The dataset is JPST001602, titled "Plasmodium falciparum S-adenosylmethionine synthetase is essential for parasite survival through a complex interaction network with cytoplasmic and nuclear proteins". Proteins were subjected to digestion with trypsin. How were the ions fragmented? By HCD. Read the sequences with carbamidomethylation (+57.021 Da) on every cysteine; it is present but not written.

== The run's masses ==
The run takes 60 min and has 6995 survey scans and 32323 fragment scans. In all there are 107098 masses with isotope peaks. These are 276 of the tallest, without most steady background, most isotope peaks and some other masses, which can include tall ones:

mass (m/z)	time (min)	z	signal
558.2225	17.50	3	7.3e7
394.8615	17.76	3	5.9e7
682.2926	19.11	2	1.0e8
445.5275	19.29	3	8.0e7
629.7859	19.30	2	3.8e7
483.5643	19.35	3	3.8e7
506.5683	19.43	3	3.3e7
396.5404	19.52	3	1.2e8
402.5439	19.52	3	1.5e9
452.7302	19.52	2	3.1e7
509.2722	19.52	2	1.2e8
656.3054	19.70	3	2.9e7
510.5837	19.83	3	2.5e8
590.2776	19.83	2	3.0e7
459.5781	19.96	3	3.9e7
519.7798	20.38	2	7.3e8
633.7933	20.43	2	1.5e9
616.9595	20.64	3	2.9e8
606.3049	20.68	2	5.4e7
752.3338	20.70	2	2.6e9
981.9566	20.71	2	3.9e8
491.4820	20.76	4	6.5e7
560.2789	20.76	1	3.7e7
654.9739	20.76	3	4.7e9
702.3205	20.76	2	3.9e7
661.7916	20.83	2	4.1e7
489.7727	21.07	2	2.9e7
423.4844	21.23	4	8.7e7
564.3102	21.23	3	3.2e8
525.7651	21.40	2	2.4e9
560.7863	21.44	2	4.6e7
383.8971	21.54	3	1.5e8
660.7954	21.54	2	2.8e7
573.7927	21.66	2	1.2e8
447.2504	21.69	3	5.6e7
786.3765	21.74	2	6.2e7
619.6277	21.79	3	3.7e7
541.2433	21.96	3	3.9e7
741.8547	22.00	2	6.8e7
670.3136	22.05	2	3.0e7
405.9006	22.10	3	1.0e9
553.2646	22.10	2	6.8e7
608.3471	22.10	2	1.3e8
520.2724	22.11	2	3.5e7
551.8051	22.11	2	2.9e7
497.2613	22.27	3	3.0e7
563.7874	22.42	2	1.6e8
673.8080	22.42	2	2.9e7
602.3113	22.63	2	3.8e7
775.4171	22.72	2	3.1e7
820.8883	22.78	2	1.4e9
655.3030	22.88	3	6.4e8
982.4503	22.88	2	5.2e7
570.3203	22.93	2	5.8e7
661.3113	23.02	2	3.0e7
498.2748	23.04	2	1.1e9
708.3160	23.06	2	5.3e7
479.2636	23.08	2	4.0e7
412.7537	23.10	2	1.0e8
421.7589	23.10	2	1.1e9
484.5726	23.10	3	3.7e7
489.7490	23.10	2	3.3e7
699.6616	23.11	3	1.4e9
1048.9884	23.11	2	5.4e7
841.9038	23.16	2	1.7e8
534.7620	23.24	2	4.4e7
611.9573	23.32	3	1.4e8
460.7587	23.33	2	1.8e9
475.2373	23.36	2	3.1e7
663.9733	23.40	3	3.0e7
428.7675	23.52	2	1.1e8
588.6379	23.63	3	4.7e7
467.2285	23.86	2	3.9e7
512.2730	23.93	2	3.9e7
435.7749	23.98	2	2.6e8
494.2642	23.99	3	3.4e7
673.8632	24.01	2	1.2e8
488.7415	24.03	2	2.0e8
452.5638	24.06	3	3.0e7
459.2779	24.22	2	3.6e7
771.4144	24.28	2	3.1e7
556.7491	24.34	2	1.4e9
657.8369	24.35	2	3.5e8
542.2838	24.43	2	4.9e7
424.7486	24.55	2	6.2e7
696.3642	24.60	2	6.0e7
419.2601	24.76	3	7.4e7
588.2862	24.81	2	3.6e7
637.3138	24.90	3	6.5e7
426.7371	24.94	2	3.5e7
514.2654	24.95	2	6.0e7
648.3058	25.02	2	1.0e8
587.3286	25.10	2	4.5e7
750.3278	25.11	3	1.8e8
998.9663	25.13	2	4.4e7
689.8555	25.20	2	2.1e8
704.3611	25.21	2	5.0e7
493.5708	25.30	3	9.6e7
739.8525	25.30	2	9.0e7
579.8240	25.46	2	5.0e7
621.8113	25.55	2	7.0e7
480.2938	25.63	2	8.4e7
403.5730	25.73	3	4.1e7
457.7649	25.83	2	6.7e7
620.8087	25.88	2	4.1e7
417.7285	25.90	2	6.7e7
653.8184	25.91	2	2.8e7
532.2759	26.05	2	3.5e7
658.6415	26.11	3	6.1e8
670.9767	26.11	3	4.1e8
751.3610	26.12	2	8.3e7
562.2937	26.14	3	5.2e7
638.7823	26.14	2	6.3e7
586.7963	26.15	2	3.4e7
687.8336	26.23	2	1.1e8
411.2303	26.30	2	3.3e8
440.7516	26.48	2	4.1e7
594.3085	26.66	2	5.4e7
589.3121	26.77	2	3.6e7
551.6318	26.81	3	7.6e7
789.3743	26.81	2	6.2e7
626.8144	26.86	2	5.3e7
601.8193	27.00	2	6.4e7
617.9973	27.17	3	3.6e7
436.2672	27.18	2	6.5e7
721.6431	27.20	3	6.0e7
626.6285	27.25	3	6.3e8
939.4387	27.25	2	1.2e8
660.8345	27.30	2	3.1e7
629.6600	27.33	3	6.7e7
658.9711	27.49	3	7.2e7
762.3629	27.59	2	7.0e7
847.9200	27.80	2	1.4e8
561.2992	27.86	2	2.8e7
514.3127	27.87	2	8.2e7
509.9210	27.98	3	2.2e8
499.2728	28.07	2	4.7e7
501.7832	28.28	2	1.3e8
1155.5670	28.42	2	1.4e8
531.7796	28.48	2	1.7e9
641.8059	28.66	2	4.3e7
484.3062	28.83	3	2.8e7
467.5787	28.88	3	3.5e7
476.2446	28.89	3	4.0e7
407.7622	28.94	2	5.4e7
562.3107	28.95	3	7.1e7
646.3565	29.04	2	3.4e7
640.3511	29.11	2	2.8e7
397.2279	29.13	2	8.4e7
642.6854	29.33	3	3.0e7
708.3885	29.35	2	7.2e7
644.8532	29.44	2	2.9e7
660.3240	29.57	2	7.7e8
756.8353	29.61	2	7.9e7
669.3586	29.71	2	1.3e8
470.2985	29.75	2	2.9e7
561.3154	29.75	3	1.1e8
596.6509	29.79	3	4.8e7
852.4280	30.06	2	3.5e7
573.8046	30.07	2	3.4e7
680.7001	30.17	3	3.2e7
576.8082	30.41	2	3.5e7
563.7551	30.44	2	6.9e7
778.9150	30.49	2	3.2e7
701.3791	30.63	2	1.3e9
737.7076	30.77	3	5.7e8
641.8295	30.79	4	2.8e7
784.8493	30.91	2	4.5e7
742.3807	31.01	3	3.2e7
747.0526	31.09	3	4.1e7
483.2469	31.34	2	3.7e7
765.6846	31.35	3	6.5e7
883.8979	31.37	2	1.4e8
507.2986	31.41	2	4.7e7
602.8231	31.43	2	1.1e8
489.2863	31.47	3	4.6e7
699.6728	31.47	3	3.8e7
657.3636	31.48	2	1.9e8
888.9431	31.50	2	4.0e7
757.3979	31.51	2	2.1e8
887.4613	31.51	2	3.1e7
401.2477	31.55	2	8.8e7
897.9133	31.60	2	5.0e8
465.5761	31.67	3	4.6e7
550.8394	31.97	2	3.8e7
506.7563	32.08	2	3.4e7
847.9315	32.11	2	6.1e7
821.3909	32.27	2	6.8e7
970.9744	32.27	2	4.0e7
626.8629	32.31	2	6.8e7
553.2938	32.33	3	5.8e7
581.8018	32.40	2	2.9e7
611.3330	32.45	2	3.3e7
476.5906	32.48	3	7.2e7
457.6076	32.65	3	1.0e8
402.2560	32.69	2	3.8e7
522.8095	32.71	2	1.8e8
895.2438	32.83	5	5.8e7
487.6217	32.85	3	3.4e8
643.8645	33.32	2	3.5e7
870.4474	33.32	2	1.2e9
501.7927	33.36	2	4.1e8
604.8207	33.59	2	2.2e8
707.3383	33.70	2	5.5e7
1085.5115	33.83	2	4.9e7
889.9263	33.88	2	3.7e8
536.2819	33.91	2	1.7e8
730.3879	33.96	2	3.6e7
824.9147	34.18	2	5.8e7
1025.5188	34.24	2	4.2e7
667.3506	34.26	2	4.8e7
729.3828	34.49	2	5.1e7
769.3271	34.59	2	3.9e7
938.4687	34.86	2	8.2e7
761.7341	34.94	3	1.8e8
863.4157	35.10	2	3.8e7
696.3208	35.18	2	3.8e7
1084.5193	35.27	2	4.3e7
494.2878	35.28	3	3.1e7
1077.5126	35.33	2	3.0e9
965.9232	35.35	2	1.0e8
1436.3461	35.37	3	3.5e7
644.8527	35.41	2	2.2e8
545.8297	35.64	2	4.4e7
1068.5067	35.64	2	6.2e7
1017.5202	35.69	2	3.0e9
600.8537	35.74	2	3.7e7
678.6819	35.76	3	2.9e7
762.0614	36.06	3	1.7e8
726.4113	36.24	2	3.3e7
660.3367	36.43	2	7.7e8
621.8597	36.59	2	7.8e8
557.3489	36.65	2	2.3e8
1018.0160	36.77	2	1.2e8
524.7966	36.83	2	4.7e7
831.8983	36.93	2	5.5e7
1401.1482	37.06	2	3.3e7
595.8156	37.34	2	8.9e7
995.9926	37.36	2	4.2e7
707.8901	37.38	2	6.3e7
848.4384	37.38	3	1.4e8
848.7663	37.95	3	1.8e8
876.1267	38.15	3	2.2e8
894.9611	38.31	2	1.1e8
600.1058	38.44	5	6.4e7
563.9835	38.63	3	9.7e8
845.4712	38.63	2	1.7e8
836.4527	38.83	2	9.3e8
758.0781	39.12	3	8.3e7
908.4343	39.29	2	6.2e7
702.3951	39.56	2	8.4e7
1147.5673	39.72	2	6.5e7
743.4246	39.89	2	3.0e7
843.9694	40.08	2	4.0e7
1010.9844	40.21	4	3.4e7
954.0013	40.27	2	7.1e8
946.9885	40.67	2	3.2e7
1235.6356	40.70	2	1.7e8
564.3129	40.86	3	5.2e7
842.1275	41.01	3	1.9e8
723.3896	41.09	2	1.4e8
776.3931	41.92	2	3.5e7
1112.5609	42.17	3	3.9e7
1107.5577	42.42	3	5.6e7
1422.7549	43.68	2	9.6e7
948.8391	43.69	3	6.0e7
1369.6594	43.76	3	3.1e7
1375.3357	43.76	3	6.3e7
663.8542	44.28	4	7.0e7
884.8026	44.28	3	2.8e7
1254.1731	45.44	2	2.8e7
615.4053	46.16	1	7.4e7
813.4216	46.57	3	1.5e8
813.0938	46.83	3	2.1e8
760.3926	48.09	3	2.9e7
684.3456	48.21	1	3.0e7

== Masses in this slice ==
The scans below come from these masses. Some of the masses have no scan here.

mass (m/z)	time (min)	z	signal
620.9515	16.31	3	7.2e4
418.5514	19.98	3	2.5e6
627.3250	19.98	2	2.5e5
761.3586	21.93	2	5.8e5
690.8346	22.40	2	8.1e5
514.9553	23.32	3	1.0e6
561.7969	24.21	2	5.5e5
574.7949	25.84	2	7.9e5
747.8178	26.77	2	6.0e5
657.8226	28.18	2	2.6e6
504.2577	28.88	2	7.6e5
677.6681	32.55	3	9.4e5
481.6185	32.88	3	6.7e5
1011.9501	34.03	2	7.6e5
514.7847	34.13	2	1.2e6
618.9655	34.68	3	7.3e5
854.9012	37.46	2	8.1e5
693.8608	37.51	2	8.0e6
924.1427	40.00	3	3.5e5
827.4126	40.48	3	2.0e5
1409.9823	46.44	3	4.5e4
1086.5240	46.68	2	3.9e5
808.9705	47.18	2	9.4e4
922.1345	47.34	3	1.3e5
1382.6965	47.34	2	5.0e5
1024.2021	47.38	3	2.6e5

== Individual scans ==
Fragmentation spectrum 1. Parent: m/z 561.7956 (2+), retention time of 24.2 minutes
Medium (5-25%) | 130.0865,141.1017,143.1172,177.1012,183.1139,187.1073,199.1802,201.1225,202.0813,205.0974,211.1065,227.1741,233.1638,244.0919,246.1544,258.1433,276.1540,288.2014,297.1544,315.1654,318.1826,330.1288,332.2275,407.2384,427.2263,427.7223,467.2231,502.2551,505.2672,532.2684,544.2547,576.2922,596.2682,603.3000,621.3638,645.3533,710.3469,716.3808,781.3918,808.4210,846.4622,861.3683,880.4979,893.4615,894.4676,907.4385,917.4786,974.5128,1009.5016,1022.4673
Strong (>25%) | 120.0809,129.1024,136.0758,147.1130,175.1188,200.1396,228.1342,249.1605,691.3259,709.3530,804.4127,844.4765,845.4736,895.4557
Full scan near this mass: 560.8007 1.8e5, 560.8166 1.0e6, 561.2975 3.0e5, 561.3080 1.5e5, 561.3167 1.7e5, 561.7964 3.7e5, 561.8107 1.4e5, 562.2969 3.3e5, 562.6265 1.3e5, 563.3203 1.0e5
Rank 1: LNSVLEYER - secure
Peak assignments: 136.0758 = immonium Y; 175.1188 = y1; 200.1396 = a2; 211.1065 = b2-NH3; 228.1342 = b2; 297.1544 = b3-H2O; 315.1654 = b3; 467.2231 = y3; 505.2672 = VLEY internal; 596.2682 = y4; 709.3530 = y5; 808.4210 = y6; 895.4557 = y7; 1009.5016 = y8

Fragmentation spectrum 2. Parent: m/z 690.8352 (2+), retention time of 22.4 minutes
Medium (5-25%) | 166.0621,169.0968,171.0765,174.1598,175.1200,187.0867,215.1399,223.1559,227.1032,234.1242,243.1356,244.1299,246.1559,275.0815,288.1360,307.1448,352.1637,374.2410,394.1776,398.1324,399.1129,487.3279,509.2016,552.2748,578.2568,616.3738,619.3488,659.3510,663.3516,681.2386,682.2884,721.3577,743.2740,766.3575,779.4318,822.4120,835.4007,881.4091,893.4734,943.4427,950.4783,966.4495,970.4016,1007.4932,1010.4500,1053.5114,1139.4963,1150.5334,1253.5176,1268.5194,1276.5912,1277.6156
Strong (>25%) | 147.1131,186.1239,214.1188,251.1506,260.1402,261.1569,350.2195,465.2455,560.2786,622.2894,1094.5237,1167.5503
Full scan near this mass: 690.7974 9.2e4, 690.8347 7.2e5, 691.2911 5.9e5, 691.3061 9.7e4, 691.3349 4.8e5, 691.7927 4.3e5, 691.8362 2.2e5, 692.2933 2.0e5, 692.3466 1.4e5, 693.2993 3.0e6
Rank 1: NVNCNYELINK - secure
Peak assignments: 147.1131 = y1; 186.1239 = a2; 214.1188 = b2; 244.1299 = y2-NH3; 261.1569 = y2; 374.2410 = y3; 487.3279 = y4; 616.3738 = y5; 779.4318 = y6; 893.4734 = y7; 1053.5114 = y8; 1150.5334 = y9-NH3; 1167.5503 = y9
Looks chimeric with: QGDDMNVLDSCK (2+), giving 307.1448 = y2; 394.1776 = y3; 509.2016 = y4; 622.2894 = y5; 721.3577 = y6; 835.4007 = y7; 1253.5176 = y11

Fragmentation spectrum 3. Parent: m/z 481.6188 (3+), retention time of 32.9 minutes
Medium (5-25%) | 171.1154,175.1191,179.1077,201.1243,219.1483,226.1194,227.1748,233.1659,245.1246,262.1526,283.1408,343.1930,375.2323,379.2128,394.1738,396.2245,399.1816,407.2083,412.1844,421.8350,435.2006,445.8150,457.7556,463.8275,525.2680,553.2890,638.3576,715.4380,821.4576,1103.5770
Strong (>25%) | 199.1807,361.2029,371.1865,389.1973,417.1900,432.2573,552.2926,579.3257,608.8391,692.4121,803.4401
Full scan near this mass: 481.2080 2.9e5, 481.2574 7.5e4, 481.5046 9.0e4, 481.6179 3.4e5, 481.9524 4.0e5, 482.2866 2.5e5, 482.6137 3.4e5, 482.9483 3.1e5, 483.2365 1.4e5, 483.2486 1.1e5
Rank 1: LIIGD[Dehydrated]KEIFGISR - uncertain; alternatively LIIGDKE[Dehydrated]IFGISR - uncertain
These differ only in where the modification sits.
Peak assignments for the leading candidate: 175.1191 = y1; 199.1807 = a2; 201.1243 = IS internal; 226.1194 = D[Dehydrated]K internal; 227.1748 = b2; 245.1246 = y2-NH3; 262.1526 = y2; 283.1408 = GD[Dehydrated]K internal; 375.2323 = y3; 396.2245 = IGD[Dehydrated]K internal; 412.1844 = GD[Dehydrated]KE internal; 432.2573 = y4; 552.2926 = y10++; 579.3257 = y5; 608.8391 = y11++; 692.4121 = y6; 803.4401 = y7-H2O; 821.4576 = y7; 1103.5770 = y10

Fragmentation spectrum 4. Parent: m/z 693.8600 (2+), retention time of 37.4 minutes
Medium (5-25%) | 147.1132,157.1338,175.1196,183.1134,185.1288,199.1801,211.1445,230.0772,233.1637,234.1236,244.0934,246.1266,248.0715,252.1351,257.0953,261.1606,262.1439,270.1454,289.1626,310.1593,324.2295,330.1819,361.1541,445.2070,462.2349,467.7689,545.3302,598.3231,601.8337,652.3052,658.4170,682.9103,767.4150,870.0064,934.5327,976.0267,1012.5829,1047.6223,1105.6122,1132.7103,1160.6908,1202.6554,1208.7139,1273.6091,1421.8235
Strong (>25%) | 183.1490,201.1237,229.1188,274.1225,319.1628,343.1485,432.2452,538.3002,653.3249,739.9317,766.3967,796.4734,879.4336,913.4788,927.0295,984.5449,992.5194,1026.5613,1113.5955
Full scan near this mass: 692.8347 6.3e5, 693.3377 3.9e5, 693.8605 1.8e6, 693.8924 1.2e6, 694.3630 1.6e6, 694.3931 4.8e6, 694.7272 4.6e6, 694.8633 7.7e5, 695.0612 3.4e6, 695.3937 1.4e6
Rank 1: LCSLFIDSLYR - secure
Peak assignments: 175.1196 = y1; 246.1266 = a2; 274.1225 = b2; 361.1541 = b3; 538.3002 = y4; 653.3249 = y5; 913.4788 = y7; 1026.5613 = y8; 1113.5955 = y9

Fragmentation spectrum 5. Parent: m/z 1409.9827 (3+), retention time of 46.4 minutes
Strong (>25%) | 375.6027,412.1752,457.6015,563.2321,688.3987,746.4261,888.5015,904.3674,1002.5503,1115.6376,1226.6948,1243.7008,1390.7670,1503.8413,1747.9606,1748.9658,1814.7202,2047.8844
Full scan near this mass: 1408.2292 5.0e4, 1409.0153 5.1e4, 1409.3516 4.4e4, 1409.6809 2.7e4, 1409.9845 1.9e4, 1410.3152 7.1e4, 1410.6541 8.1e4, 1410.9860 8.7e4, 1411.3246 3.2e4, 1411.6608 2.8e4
Rank 1: YNSNTSPCEENTSNDFNYTQNPFLFQLNTVSNILNK - uncertain
Peak assignments: 688.3987 = y6; 888.5015 = y8; 1002.5503 = y9; 1115.6376 = y10; 1243.7008 = y11; 1390.7670 = y12; 1503.8413 = y13; 1747.9606 = y15; 1748.9658 = y15 isotope

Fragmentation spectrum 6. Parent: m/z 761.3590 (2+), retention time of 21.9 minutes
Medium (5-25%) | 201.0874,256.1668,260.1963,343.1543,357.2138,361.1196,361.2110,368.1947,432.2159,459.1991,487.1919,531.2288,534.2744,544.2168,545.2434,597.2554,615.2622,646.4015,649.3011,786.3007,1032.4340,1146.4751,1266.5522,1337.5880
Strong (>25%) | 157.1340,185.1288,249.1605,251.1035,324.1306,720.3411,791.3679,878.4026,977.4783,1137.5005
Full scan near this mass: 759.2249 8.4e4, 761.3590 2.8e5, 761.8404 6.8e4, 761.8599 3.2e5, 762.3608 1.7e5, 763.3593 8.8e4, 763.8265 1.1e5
Rank 1: IAAECVSAADNCLK - secure
Peak assignments: 157.1340 = a2; 185.1288 = b2; 201.0874 = AE internal; 256.1668 = b3; 260.1963 = y2; 361.1196 = AEC internal; 534.2744 = y4; 545.2434 = b5; 649.3011 = y5; 720.3411 = y6; 791.3679 = y7; 878.4026 = y8; 977.4783 = y9; 1137.5005 = y10; 1266.5522 = y11; 1337.5880 = y12

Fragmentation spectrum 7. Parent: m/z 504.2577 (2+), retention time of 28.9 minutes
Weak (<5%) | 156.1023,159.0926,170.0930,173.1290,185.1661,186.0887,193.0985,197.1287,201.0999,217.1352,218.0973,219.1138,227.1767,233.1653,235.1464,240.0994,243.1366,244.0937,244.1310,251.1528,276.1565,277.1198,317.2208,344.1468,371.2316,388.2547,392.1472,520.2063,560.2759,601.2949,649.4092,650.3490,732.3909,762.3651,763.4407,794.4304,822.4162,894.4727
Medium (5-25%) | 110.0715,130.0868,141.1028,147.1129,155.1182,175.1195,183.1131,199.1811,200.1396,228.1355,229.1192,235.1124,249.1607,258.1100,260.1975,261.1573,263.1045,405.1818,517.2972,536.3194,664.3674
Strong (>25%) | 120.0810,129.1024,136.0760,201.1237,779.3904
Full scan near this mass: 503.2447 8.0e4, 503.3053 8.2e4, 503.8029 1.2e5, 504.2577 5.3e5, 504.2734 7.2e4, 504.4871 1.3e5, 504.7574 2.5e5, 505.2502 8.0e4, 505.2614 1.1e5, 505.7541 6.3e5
Rank 1: DLDFEQLK - secure
Peak assignments: 120.0810 = immonium F; 129.1024 = y1-H2O; 130.0868 = y1-NH3; 147.1129 = y1; 201.1237 = a2; 229.1192 = b2; 240.0994 = EQ-H2O internal; 258.1100 = EQ internal; 260.1975 = y2; 263.1045 = DF internal; 277.1198 = FE internal; 344.1468 = b3; 371.2316 = y3-NH3; 388.2547 = y3; 392.1472 = DFE internal; 517.2972 = y4; 520.2063 = DFEQ internal; 664.3674 = y5; 762.3651 = y6-NH3; 779.3904 = y6

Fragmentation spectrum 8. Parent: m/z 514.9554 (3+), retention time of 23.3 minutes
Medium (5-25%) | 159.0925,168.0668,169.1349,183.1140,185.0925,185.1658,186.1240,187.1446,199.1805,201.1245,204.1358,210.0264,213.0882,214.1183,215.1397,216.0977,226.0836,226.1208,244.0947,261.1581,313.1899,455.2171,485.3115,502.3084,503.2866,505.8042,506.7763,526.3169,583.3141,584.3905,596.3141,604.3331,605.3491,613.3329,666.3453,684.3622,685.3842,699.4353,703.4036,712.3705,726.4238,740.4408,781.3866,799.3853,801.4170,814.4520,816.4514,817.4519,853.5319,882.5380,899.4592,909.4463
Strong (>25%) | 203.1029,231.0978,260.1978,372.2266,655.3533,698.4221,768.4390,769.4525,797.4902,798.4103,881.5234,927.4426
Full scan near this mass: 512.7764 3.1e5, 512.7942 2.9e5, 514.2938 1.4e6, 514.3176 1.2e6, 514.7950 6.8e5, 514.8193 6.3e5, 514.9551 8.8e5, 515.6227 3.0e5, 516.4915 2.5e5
Rank 1: KLNEQINVTLENK - probable
Peak assignments: 261.1581 = y2; 503.2866 = y4; 596.3141 = b5-NH3; 604.3331 = y5; 613.3329 = b5; 685.3842 = y6-H2O; 703.4036 = y6; 726.4238 = b6; 817.4519 = y7
Looks chimeric with: TEVNVLPGAK (2+), giving 231.0978 = b2; 372.2266 = y4; 485.3115 = y5; 698.4221 = y7; 797.4902 = y8

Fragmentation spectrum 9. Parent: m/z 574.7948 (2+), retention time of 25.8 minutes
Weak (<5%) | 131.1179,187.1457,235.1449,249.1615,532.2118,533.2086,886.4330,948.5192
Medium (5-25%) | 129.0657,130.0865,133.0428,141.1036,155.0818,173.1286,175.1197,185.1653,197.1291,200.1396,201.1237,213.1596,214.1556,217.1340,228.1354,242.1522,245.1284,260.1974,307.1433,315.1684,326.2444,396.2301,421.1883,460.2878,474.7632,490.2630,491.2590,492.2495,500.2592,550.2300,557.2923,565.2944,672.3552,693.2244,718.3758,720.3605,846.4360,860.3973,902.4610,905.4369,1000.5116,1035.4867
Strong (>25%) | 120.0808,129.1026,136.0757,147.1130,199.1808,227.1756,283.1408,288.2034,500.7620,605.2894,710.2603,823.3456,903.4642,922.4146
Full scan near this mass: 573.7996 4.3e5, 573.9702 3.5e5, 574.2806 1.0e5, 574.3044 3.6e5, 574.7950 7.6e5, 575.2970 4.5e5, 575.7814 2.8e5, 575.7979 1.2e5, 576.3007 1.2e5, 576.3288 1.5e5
Rank 1: LLVLCENCK - secure
Peak assignments: 129.1026 = y1-H2O; 130.0865 = y1-NH3; 133.0428 = immonium C(cam); 147.1130 = y1; 199.1808 = a2; 227.1756 = b2; 307.1433 = y2; 326.2444 = b3; 421.1883 = y3; 533.2086 = y4-NH3; 550.2300 = y4; 710.2603 = y5; 823.3456 = y6; 922.4146 = y7

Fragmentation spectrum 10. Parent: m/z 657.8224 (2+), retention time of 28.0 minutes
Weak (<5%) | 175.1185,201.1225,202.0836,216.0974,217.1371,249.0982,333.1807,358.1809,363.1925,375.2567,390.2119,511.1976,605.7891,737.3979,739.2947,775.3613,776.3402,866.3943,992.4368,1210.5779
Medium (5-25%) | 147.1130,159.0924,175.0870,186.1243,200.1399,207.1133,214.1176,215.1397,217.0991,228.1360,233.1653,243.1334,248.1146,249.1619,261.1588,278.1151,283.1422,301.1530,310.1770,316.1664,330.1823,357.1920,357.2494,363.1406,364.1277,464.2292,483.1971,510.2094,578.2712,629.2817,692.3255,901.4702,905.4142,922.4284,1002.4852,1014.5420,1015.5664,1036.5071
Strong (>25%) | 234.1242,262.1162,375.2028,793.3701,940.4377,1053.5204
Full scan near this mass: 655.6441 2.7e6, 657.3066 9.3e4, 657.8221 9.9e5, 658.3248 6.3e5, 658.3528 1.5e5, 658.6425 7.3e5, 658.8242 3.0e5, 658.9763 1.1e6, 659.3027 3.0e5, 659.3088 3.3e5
Rank 1: NFLFTNNTTDK - secure
Peak assignments: 147.1130 = y1; 216.0974 = TN internal; 233.1653 = FL-CO internal; 234.1242 = a2; 261.1588 = FL internal; 262.1162 = b2; 357.1920 = b3-H2O; 358.1809 = b3-NH3; 363.1925 = y3; 375.2028 = b3; 464.2292 = y4; 578.2712 = y5; 692.3255 = y6; 775.3613 = y7-H2O; 776.3402 = y7-NH3; 793.3701 = y7; 922.4284 = y8-H2O; 940.4377 = y8; 1036.5071 = y9-NH3; 1053.5204 = b9

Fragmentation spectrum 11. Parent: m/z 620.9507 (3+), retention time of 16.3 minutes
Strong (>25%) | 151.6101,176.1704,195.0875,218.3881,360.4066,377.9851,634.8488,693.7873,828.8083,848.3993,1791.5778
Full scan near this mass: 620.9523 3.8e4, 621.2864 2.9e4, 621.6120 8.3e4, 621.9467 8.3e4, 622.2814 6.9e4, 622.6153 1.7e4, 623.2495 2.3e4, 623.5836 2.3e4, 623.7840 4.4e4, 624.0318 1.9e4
Rank 1: GHDNAFNKEEQDVTEK - uncertain
Peak assignments: 195.0875 = b2; 848.3993 = y7

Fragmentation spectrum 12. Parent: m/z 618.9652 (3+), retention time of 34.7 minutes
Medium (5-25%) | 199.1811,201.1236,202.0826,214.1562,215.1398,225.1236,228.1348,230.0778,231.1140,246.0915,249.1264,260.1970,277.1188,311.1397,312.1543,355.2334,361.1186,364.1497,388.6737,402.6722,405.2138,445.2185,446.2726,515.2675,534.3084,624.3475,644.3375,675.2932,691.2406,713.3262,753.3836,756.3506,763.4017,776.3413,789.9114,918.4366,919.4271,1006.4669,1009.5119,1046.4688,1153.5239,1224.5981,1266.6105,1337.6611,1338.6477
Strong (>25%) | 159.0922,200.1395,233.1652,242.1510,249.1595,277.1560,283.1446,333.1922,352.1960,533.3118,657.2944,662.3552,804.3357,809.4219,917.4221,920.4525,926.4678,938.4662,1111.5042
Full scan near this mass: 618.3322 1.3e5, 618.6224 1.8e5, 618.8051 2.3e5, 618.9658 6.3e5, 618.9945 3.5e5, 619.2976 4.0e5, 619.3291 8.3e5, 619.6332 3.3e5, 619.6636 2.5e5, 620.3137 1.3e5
Rank 1: ITHYCELEFESLWK - secure
Peak assignments: 159.0922 = immonium W; 201.1236 = SL internal; 215.1398 = b2; 249.1264 = b4-H2O++; 277.1188 = EF internal; 333.1922 = y2; 352.1960 = b3; 364.1497 = FES internal; 402.6722 = b6++; 405.2138 = y6++; 446.2726 = y3; 515.2675 = b4; 533.3118 = y4; 644.3375 = y5-H2O; 662.3552 = y5; 675.2932 = b5; 776.3413 = a6; 804.3357 = b6; 809.4219 = y6; 917.4221 = b7; 920.4525 = y7-H2O; 938.4662 = y7; 1046.4688 = b8
Looks chimeric with: NDMNIIFSYVHESER (3+), giving 230.0778 = b2; 361.1186 = b3; 657.2944 = y5; 919.4271 = y7; 1006.4669 = y8; 1153.5239 = y9; 1266.6105 = y10

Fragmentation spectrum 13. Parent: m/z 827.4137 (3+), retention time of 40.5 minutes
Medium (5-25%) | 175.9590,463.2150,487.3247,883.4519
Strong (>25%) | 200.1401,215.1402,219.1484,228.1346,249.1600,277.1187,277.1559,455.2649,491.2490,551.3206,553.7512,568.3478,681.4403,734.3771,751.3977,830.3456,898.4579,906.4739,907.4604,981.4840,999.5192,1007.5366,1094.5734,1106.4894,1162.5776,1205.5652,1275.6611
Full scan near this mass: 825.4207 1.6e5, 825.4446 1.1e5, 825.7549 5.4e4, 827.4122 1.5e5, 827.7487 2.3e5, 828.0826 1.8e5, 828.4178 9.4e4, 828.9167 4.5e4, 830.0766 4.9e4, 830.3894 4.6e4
Rank 1: IYCNKPTNDVIYTFQTFLDK - probable
Peak assignments: 249.1600 = a2; 277.1559 = b2; 491.2490 = y8-H2O++; 553.7512 = b9++; 734.3771 = y6-NH3; 751.3977 = y6; 898.4579 = y7; 999.5192 = y8; 1106.4894 = b9; 1162.5776 = y9; 1205.5652 = b10; 1275.6611 = y10

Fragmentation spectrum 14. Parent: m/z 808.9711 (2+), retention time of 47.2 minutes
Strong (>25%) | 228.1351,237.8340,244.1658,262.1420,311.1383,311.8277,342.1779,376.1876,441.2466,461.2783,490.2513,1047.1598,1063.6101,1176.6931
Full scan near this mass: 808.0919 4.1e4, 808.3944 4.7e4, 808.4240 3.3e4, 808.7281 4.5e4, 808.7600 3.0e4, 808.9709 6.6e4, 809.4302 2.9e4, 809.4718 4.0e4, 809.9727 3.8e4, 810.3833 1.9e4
Rank 1: INNVLLSFLIIDDK - probable
Peak assignments: 228.1351 = b2; 262.1420 = y2; 342.1779 = b3; 441.2466 = b4; 461.2783 = LLSF internal; 490.2513 = y4; 1063.6101 = y9; 1176.6931 = y10

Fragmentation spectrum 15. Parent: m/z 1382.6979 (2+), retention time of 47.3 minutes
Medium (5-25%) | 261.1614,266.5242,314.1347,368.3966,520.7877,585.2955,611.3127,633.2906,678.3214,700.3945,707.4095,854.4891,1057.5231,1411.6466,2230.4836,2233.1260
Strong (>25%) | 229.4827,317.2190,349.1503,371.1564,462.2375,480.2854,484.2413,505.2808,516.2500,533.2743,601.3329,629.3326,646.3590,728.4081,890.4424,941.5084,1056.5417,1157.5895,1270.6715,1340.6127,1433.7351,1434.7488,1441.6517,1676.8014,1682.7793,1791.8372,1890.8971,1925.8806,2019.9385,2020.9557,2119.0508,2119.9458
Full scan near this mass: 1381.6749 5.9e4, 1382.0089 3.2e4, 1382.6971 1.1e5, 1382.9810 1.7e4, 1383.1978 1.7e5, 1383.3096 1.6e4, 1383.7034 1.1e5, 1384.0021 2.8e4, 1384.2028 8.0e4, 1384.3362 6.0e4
Rank 1: ALSNFLVEVDNEYITDSFNLYGLK - secure
Peak assignments: 261.1614 = FL internal; 317.2190 = y3; 349.1503 = SNF internal; 462.2375 = LSNF internal; 480.2854 = y4; 505.2808 = a5; 516.2500 = b5-NH3; 533.2743 = b5; 629.3326 = b6-NH3; 646.3590 = b6; 707.4095 = y6; 728.4081 = b7-NH3; 854.4891 = y7; 941.5084 = y8; 1056.5417 = y9; 1157.5895 = y10; 1270.6715 = y11; 1433.7351 = y12; 1434.7488 = y12 isotope; 1676.8014 = y14; 1791.8372 = y15; 1890.8971 = y16; 2019.9385 = y17; 2020.9557 = y17 isotope; 2119.0508 = y18

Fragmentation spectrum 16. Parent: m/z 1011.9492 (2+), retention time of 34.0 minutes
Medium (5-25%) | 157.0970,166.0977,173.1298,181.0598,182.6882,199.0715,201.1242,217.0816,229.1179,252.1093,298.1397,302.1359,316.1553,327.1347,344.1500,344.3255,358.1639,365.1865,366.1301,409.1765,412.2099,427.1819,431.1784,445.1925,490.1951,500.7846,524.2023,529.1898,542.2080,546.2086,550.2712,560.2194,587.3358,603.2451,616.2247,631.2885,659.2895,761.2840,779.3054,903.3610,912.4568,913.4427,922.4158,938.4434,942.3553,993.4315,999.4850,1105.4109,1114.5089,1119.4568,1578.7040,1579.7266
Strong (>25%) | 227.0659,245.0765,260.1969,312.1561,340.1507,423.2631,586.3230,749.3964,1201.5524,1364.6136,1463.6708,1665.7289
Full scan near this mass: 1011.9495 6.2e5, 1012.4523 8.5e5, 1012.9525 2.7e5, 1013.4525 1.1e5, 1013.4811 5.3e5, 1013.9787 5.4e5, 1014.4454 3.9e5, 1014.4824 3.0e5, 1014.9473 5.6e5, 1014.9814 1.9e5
Rank 1: EDISDVYSDSYYYYLK - secure
Peak assignments: 173.1298 = IS-CO internal; 201.1242 = IS internal; 217.0816 = a2; 227.0659 = b2-H2O; 229.1179 = DI internal; 245.0765 = b2; 260.1969 = y2; 302.1359 = SDV internal; 327.1347 = YY internal; 340.1507 = b3-H2O; 358.1639 = b3; 366.1301 = YSD internal; 423.2631 = y3; 427.1819 = b4-H2O; 431.1784 = DISD internal; 445.1925 = b4; 490.1951 = YYY internal; 529.1898 = DSYY internal; 542.2080 = b5-H2O; 560.2194 = b5; 586.3230 = y4; 659.2895 = b6; 749.3964 = y5; 912.4568 = y6; 999.4850 = y7; 1114.5089 = y8; 1201.5524 = y9; 1364.6136 = y10; 1463.6708 = y11; 1578.7040 = y12; 1665.7289 = y13

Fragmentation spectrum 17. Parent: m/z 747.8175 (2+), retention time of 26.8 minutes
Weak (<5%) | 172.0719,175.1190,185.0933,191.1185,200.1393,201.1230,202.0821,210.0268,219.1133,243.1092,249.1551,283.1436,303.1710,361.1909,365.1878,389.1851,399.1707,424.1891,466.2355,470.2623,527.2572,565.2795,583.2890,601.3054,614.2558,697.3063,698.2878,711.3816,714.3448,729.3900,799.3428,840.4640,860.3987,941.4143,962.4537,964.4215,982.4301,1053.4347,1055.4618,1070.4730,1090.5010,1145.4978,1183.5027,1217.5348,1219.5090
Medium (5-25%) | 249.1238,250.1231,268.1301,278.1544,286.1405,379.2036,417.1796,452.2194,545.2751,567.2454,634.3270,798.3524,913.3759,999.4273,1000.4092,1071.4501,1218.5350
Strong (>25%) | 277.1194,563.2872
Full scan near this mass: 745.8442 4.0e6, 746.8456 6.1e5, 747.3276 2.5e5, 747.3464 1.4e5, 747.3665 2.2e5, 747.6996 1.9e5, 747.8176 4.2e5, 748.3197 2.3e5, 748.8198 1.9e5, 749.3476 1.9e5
Rank 1: FEFASNTMN[Deamidated]SSMK - probable; alternatively FEFASN[Deamidated]TMNSSMK - outside chance
These differ only in where the modification sits.
Peak assignments for the leading candidate: 249.1238 = a2; 277.1194 = b2; 278.1544 = y2; 365.1878 = y3; 424.1891 = b3; 452.2194 = y4; 567.2454 = y5; 698.2878 = y6; 799.3428 = y7; 913.3759 = y8; 1000.4092 = y9; 1053.4347 = y10-H2O; 1071.4501 = y10

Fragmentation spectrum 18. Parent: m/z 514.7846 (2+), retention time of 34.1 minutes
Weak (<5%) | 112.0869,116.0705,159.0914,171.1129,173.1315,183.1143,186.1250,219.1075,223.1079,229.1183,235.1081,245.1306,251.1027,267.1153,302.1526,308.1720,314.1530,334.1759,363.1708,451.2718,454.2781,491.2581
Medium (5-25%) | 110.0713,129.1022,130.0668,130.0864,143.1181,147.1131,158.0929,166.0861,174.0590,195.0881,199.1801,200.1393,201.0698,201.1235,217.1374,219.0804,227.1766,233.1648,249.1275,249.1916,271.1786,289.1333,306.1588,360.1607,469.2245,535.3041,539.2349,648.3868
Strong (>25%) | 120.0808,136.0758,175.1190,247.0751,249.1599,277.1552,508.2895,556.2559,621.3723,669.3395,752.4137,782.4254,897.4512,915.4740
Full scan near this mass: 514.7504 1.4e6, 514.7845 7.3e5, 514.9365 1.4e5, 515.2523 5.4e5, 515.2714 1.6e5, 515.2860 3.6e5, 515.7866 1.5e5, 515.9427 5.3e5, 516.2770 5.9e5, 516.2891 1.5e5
Rank 1: LYMLGYIR - secure
Peak assignments: 112.0869 = immonium R-NH3; 136.0758 = immonium Y; 143.1181 = LG-CO internal; 158.0929 = y1-NH3; 171.1129 = LG internal; 175.1190 = y1; 217.1374 = ML-CO internal; 245.1306 = ML internal; 249.1599 = a2; 271.1786 = y2-NH3; 277.1552 = b2; 302.1526 = MLG internal; 334.1759 = LGY internal; 451.2718 = y3; 491.2581 = y4-NH3; 508.2895 = y4; 621.3723 = y5; 752.4137 = y6; 915.4740 = y7
Looks chimeric with: MDILSYMR (2+), giving 247.0751 = b2; 306.1588 = y2; 360.1607 = b3; 469.2245 = y3; 556.2559 = y4; 669.3395 = y5; 782.4254 = y6; 897.4512 = y7

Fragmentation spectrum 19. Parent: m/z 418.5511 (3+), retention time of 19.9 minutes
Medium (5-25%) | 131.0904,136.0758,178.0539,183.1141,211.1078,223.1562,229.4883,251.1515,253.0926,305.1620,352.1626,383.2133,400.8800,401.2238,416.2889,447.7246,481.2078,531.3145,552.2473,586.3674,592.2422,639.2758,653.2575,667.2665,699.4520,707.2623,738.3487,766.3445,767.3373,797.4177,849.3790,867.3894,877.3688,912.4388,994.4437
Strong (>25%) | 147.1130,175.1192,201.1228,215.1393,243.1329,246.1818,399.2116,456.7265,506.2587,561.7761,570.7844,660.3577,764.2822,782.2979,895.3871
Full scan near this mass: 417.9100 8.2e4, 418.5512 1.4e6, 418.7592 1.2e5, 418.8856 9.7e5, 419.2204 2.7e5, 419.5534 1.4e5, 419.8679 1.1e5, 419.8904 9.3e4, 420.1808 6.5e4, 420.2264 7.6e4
Rank 1: IEVDHEDGIVK - secure
Peak assignments: 147.1130 = y1; 215.1393 = a2; 243.1329 = b2; 246.1818 = y2; 253.0926 = DH internal; 352.1626 = VDH internal; 399.2116 = y7++; 416.2889 = y4; 447.7246 = y8-H2O++; 456.7265 = y8++; 481.2078 = EVDH internal; 506.2587 = y9++; 531.3145 = y5; 561.7761 = y10-H2O++; 570.7844 = y10++; 660.3577 = y6; 797.4177 = y7; 867.3894 = a8; 877.3688 = b8-H2O; 895.3871 = b8; 912.4388 = y8

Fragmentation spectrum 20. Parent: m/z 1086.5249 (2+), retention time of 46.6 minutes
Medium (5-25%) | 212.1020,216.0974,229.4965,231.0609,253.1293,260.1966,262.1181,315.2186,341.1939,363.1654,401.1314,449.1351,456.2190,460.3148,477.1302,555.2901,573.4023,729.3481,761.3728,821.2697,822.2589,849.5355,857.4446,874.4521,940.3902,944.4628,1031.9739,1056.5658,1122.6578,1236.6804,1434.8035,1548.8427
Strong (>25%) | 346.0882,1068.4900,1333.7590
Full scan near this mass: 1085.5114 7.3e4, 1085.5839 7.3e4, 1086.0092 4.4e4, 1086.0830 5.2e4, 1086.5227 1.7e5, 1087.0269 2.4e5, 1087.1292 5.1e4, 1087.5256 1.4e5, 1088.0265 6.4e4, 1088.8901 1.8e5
Rank 1: DDDMFNTPNCIYLLSILK - secure
Peak assignments: 212.1020 = PN internal; 216.0974 = NT internal; 231.0609 = b2; 260.1966 = y2; 262.1181 = FN internal; 346.0882 = b3; 363.1654 = FNT internal; 449.1351 = a4; 460.3148 = y4; 477.1302 = b4; 573.4023 = y5; 821.2697 = b7-H2O; 822.2589 = b7-NH3; 849.5355 = y7; 1122.6578 = y9; 1333.7590 = y11; 1434.8035 = y12; 1548.8427 = y13

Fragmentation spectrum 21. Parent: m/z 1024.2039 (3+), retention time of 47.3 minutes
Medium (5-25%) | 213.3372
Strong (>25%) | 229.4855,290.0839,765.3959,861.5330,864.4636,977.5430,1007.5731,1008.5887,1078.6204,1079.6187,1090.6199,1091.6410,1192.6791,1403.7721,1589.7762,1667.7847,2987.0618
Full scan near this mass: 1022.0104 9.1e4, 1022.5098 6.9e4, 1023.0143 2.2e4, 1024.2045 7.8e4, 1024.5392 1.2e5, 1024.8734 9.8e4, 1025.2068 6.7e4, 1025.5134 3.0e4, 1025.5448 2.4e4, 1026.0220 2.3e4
Rank 1: TDILHNAVILCESSNPDLAFEALSIISK - probable
Peak assignments: 765.3959 = b7; 864.4636 = b8; 977.5430 = b9; 1007.5731 = y9; 1078.6204 = y10; 1079.6187 = y10 isotope; 1090.6199 = b10; 1403.7721 = y13; 1667.7847 = b15

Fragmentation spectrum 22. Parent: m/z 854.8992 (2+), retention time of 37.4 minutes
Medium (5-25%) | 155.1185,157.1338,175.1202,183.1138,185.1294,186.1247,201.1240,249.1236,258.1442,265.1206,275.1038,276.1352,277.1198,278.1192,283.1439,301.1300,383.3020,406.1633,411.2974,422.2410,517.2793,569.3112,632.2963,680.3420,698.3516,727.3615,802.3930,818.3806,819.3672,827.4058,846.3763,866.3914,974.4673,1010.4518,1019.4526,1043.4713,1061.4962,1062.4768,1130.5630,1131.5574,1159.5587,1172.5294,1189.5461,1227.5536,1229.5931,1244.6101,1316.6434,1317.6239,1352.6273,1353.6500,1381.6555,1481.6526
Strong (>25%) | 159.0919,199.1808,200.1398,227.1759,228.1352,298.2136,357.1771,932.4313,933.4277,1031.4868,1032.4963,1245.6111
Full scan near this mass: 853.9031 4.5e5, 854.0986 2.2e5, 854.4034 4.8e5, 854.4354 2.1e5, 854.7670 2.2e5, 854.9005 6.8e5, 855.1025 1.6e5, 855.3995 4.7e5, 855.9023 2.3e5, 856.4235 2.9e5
Rank 1: NIEYQSFEEFFQK - secure
Peak assignments: 200.1398 = a2; 228.1352 = b2; 258.1442 = y2-NH3; 357.1771 = b3; 406.1633 = FEE internal; 422.2410 = y3; 569.3112 = y4; 680.3420 = y5-H2O; 698.3516 = y5; 827.4058 = y6; 846.3763 = p-NH3++; 974.4673 = y7; 1043.4713 = y8-H2O; 1061.4962 = y8; 1172.5294 = y9-NH3; 1189.5461 = y9; 1352.6273 = y10; 1481.6526 = y11

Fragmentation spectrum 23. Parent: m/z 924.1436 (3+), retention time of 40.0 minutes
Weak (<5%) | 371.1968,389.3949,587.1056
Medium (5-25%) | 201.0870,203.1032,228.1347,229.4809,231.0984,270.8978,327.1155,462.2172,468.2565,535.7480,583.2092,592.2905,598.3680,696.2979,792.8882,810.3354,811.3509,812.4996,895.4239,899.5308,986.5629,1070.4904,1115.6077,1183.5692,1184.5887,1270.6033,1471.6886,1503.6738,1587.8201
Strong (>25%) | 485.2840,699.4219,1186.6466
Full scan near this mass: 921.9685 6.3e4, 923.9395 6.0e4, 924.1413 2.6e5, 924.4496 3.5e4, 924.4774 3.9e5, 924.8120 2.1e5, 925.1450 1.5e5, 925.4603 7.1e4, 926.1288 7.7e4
Rank 1: HNDTDINIFLSSNIAESSITIPNVR - secure
Peak assignments: 201.0870 = AE internal; 228.1347 = IN internal; 462.2172 = b8++; 468.2565 = y4-NH3; 485.2840 = y4; 535.7480 = b9++; 583.2092 = b5; 592.2905 = b10++; 598.3680 = y5; 696.2979 = b6; 699.4219 = y6; 792.8882 = b14++; 810.3354 = b7; 812.4996 = y7; 899.5308 = y8; 986.5629 = y9; 1070.4904 = b9; 1115.6077 = y10; 1183.5692 = b10; 1186.6466 = y11; 1270.6033 = b11; 1471.6886 = b13; 1587.8201 = y15

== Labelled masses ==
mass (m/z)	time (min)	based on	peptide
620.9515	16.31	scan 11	GHDNAFNKEEQDVTEK (uncertain)
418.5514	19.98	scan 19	IEVDHEDGIVK
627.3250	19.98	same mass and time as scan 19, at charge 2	IEVDHEDGIVK
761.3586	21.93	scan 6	IAAECVSAADNCLK
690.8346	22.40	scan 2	NVNCNYELINK
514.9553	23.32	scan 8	KLNEQINVTLENK
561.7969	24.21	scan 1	LNSVLEYER
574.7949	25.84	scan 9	LLVLCENCK
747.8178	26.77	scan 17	FEFASNTMN[Deamidated]SSMK (site uncertain)
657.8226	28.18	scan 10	NFLFTNNTTDK
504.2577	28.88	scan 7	DLDFEQLK
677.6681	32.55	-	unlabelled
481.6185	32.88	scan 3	LIIGD[Dehydrated]KEIFGISR (site uncertain)
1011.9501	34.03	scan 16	EDISDVYSDSYYYYLK
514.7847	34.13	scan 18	LYMLGYIR
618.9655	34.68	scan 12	ITHYCELEFESLWK
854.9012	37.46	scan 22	NIEYQSFEEFFQK
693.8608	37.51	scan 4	LCSLFIDSLYR
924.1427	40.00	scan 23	HNDTDINIFLSSNIAESSITIPNVR
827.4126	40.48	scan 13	IYCNKPTNDVIYTFQTFLDK
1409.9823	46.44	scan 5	YNSNTSPCEENTSNDFNYTQNPFLFQLNTVSNILNK (uncertain)
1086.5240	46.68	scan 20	DDDMFNTPNCIYLLSILK
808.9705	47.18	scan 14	INNVLLSFLIIDDK
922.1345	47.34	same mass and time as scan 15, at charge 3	ALSNFLVEVDNEYITDSFNLYGLK
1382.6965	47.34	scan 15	ALSNFLVEVDNEYITDSFNLYGLK
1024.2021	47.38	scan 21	TDILHNAVILCESSNPDLAFEALSIISK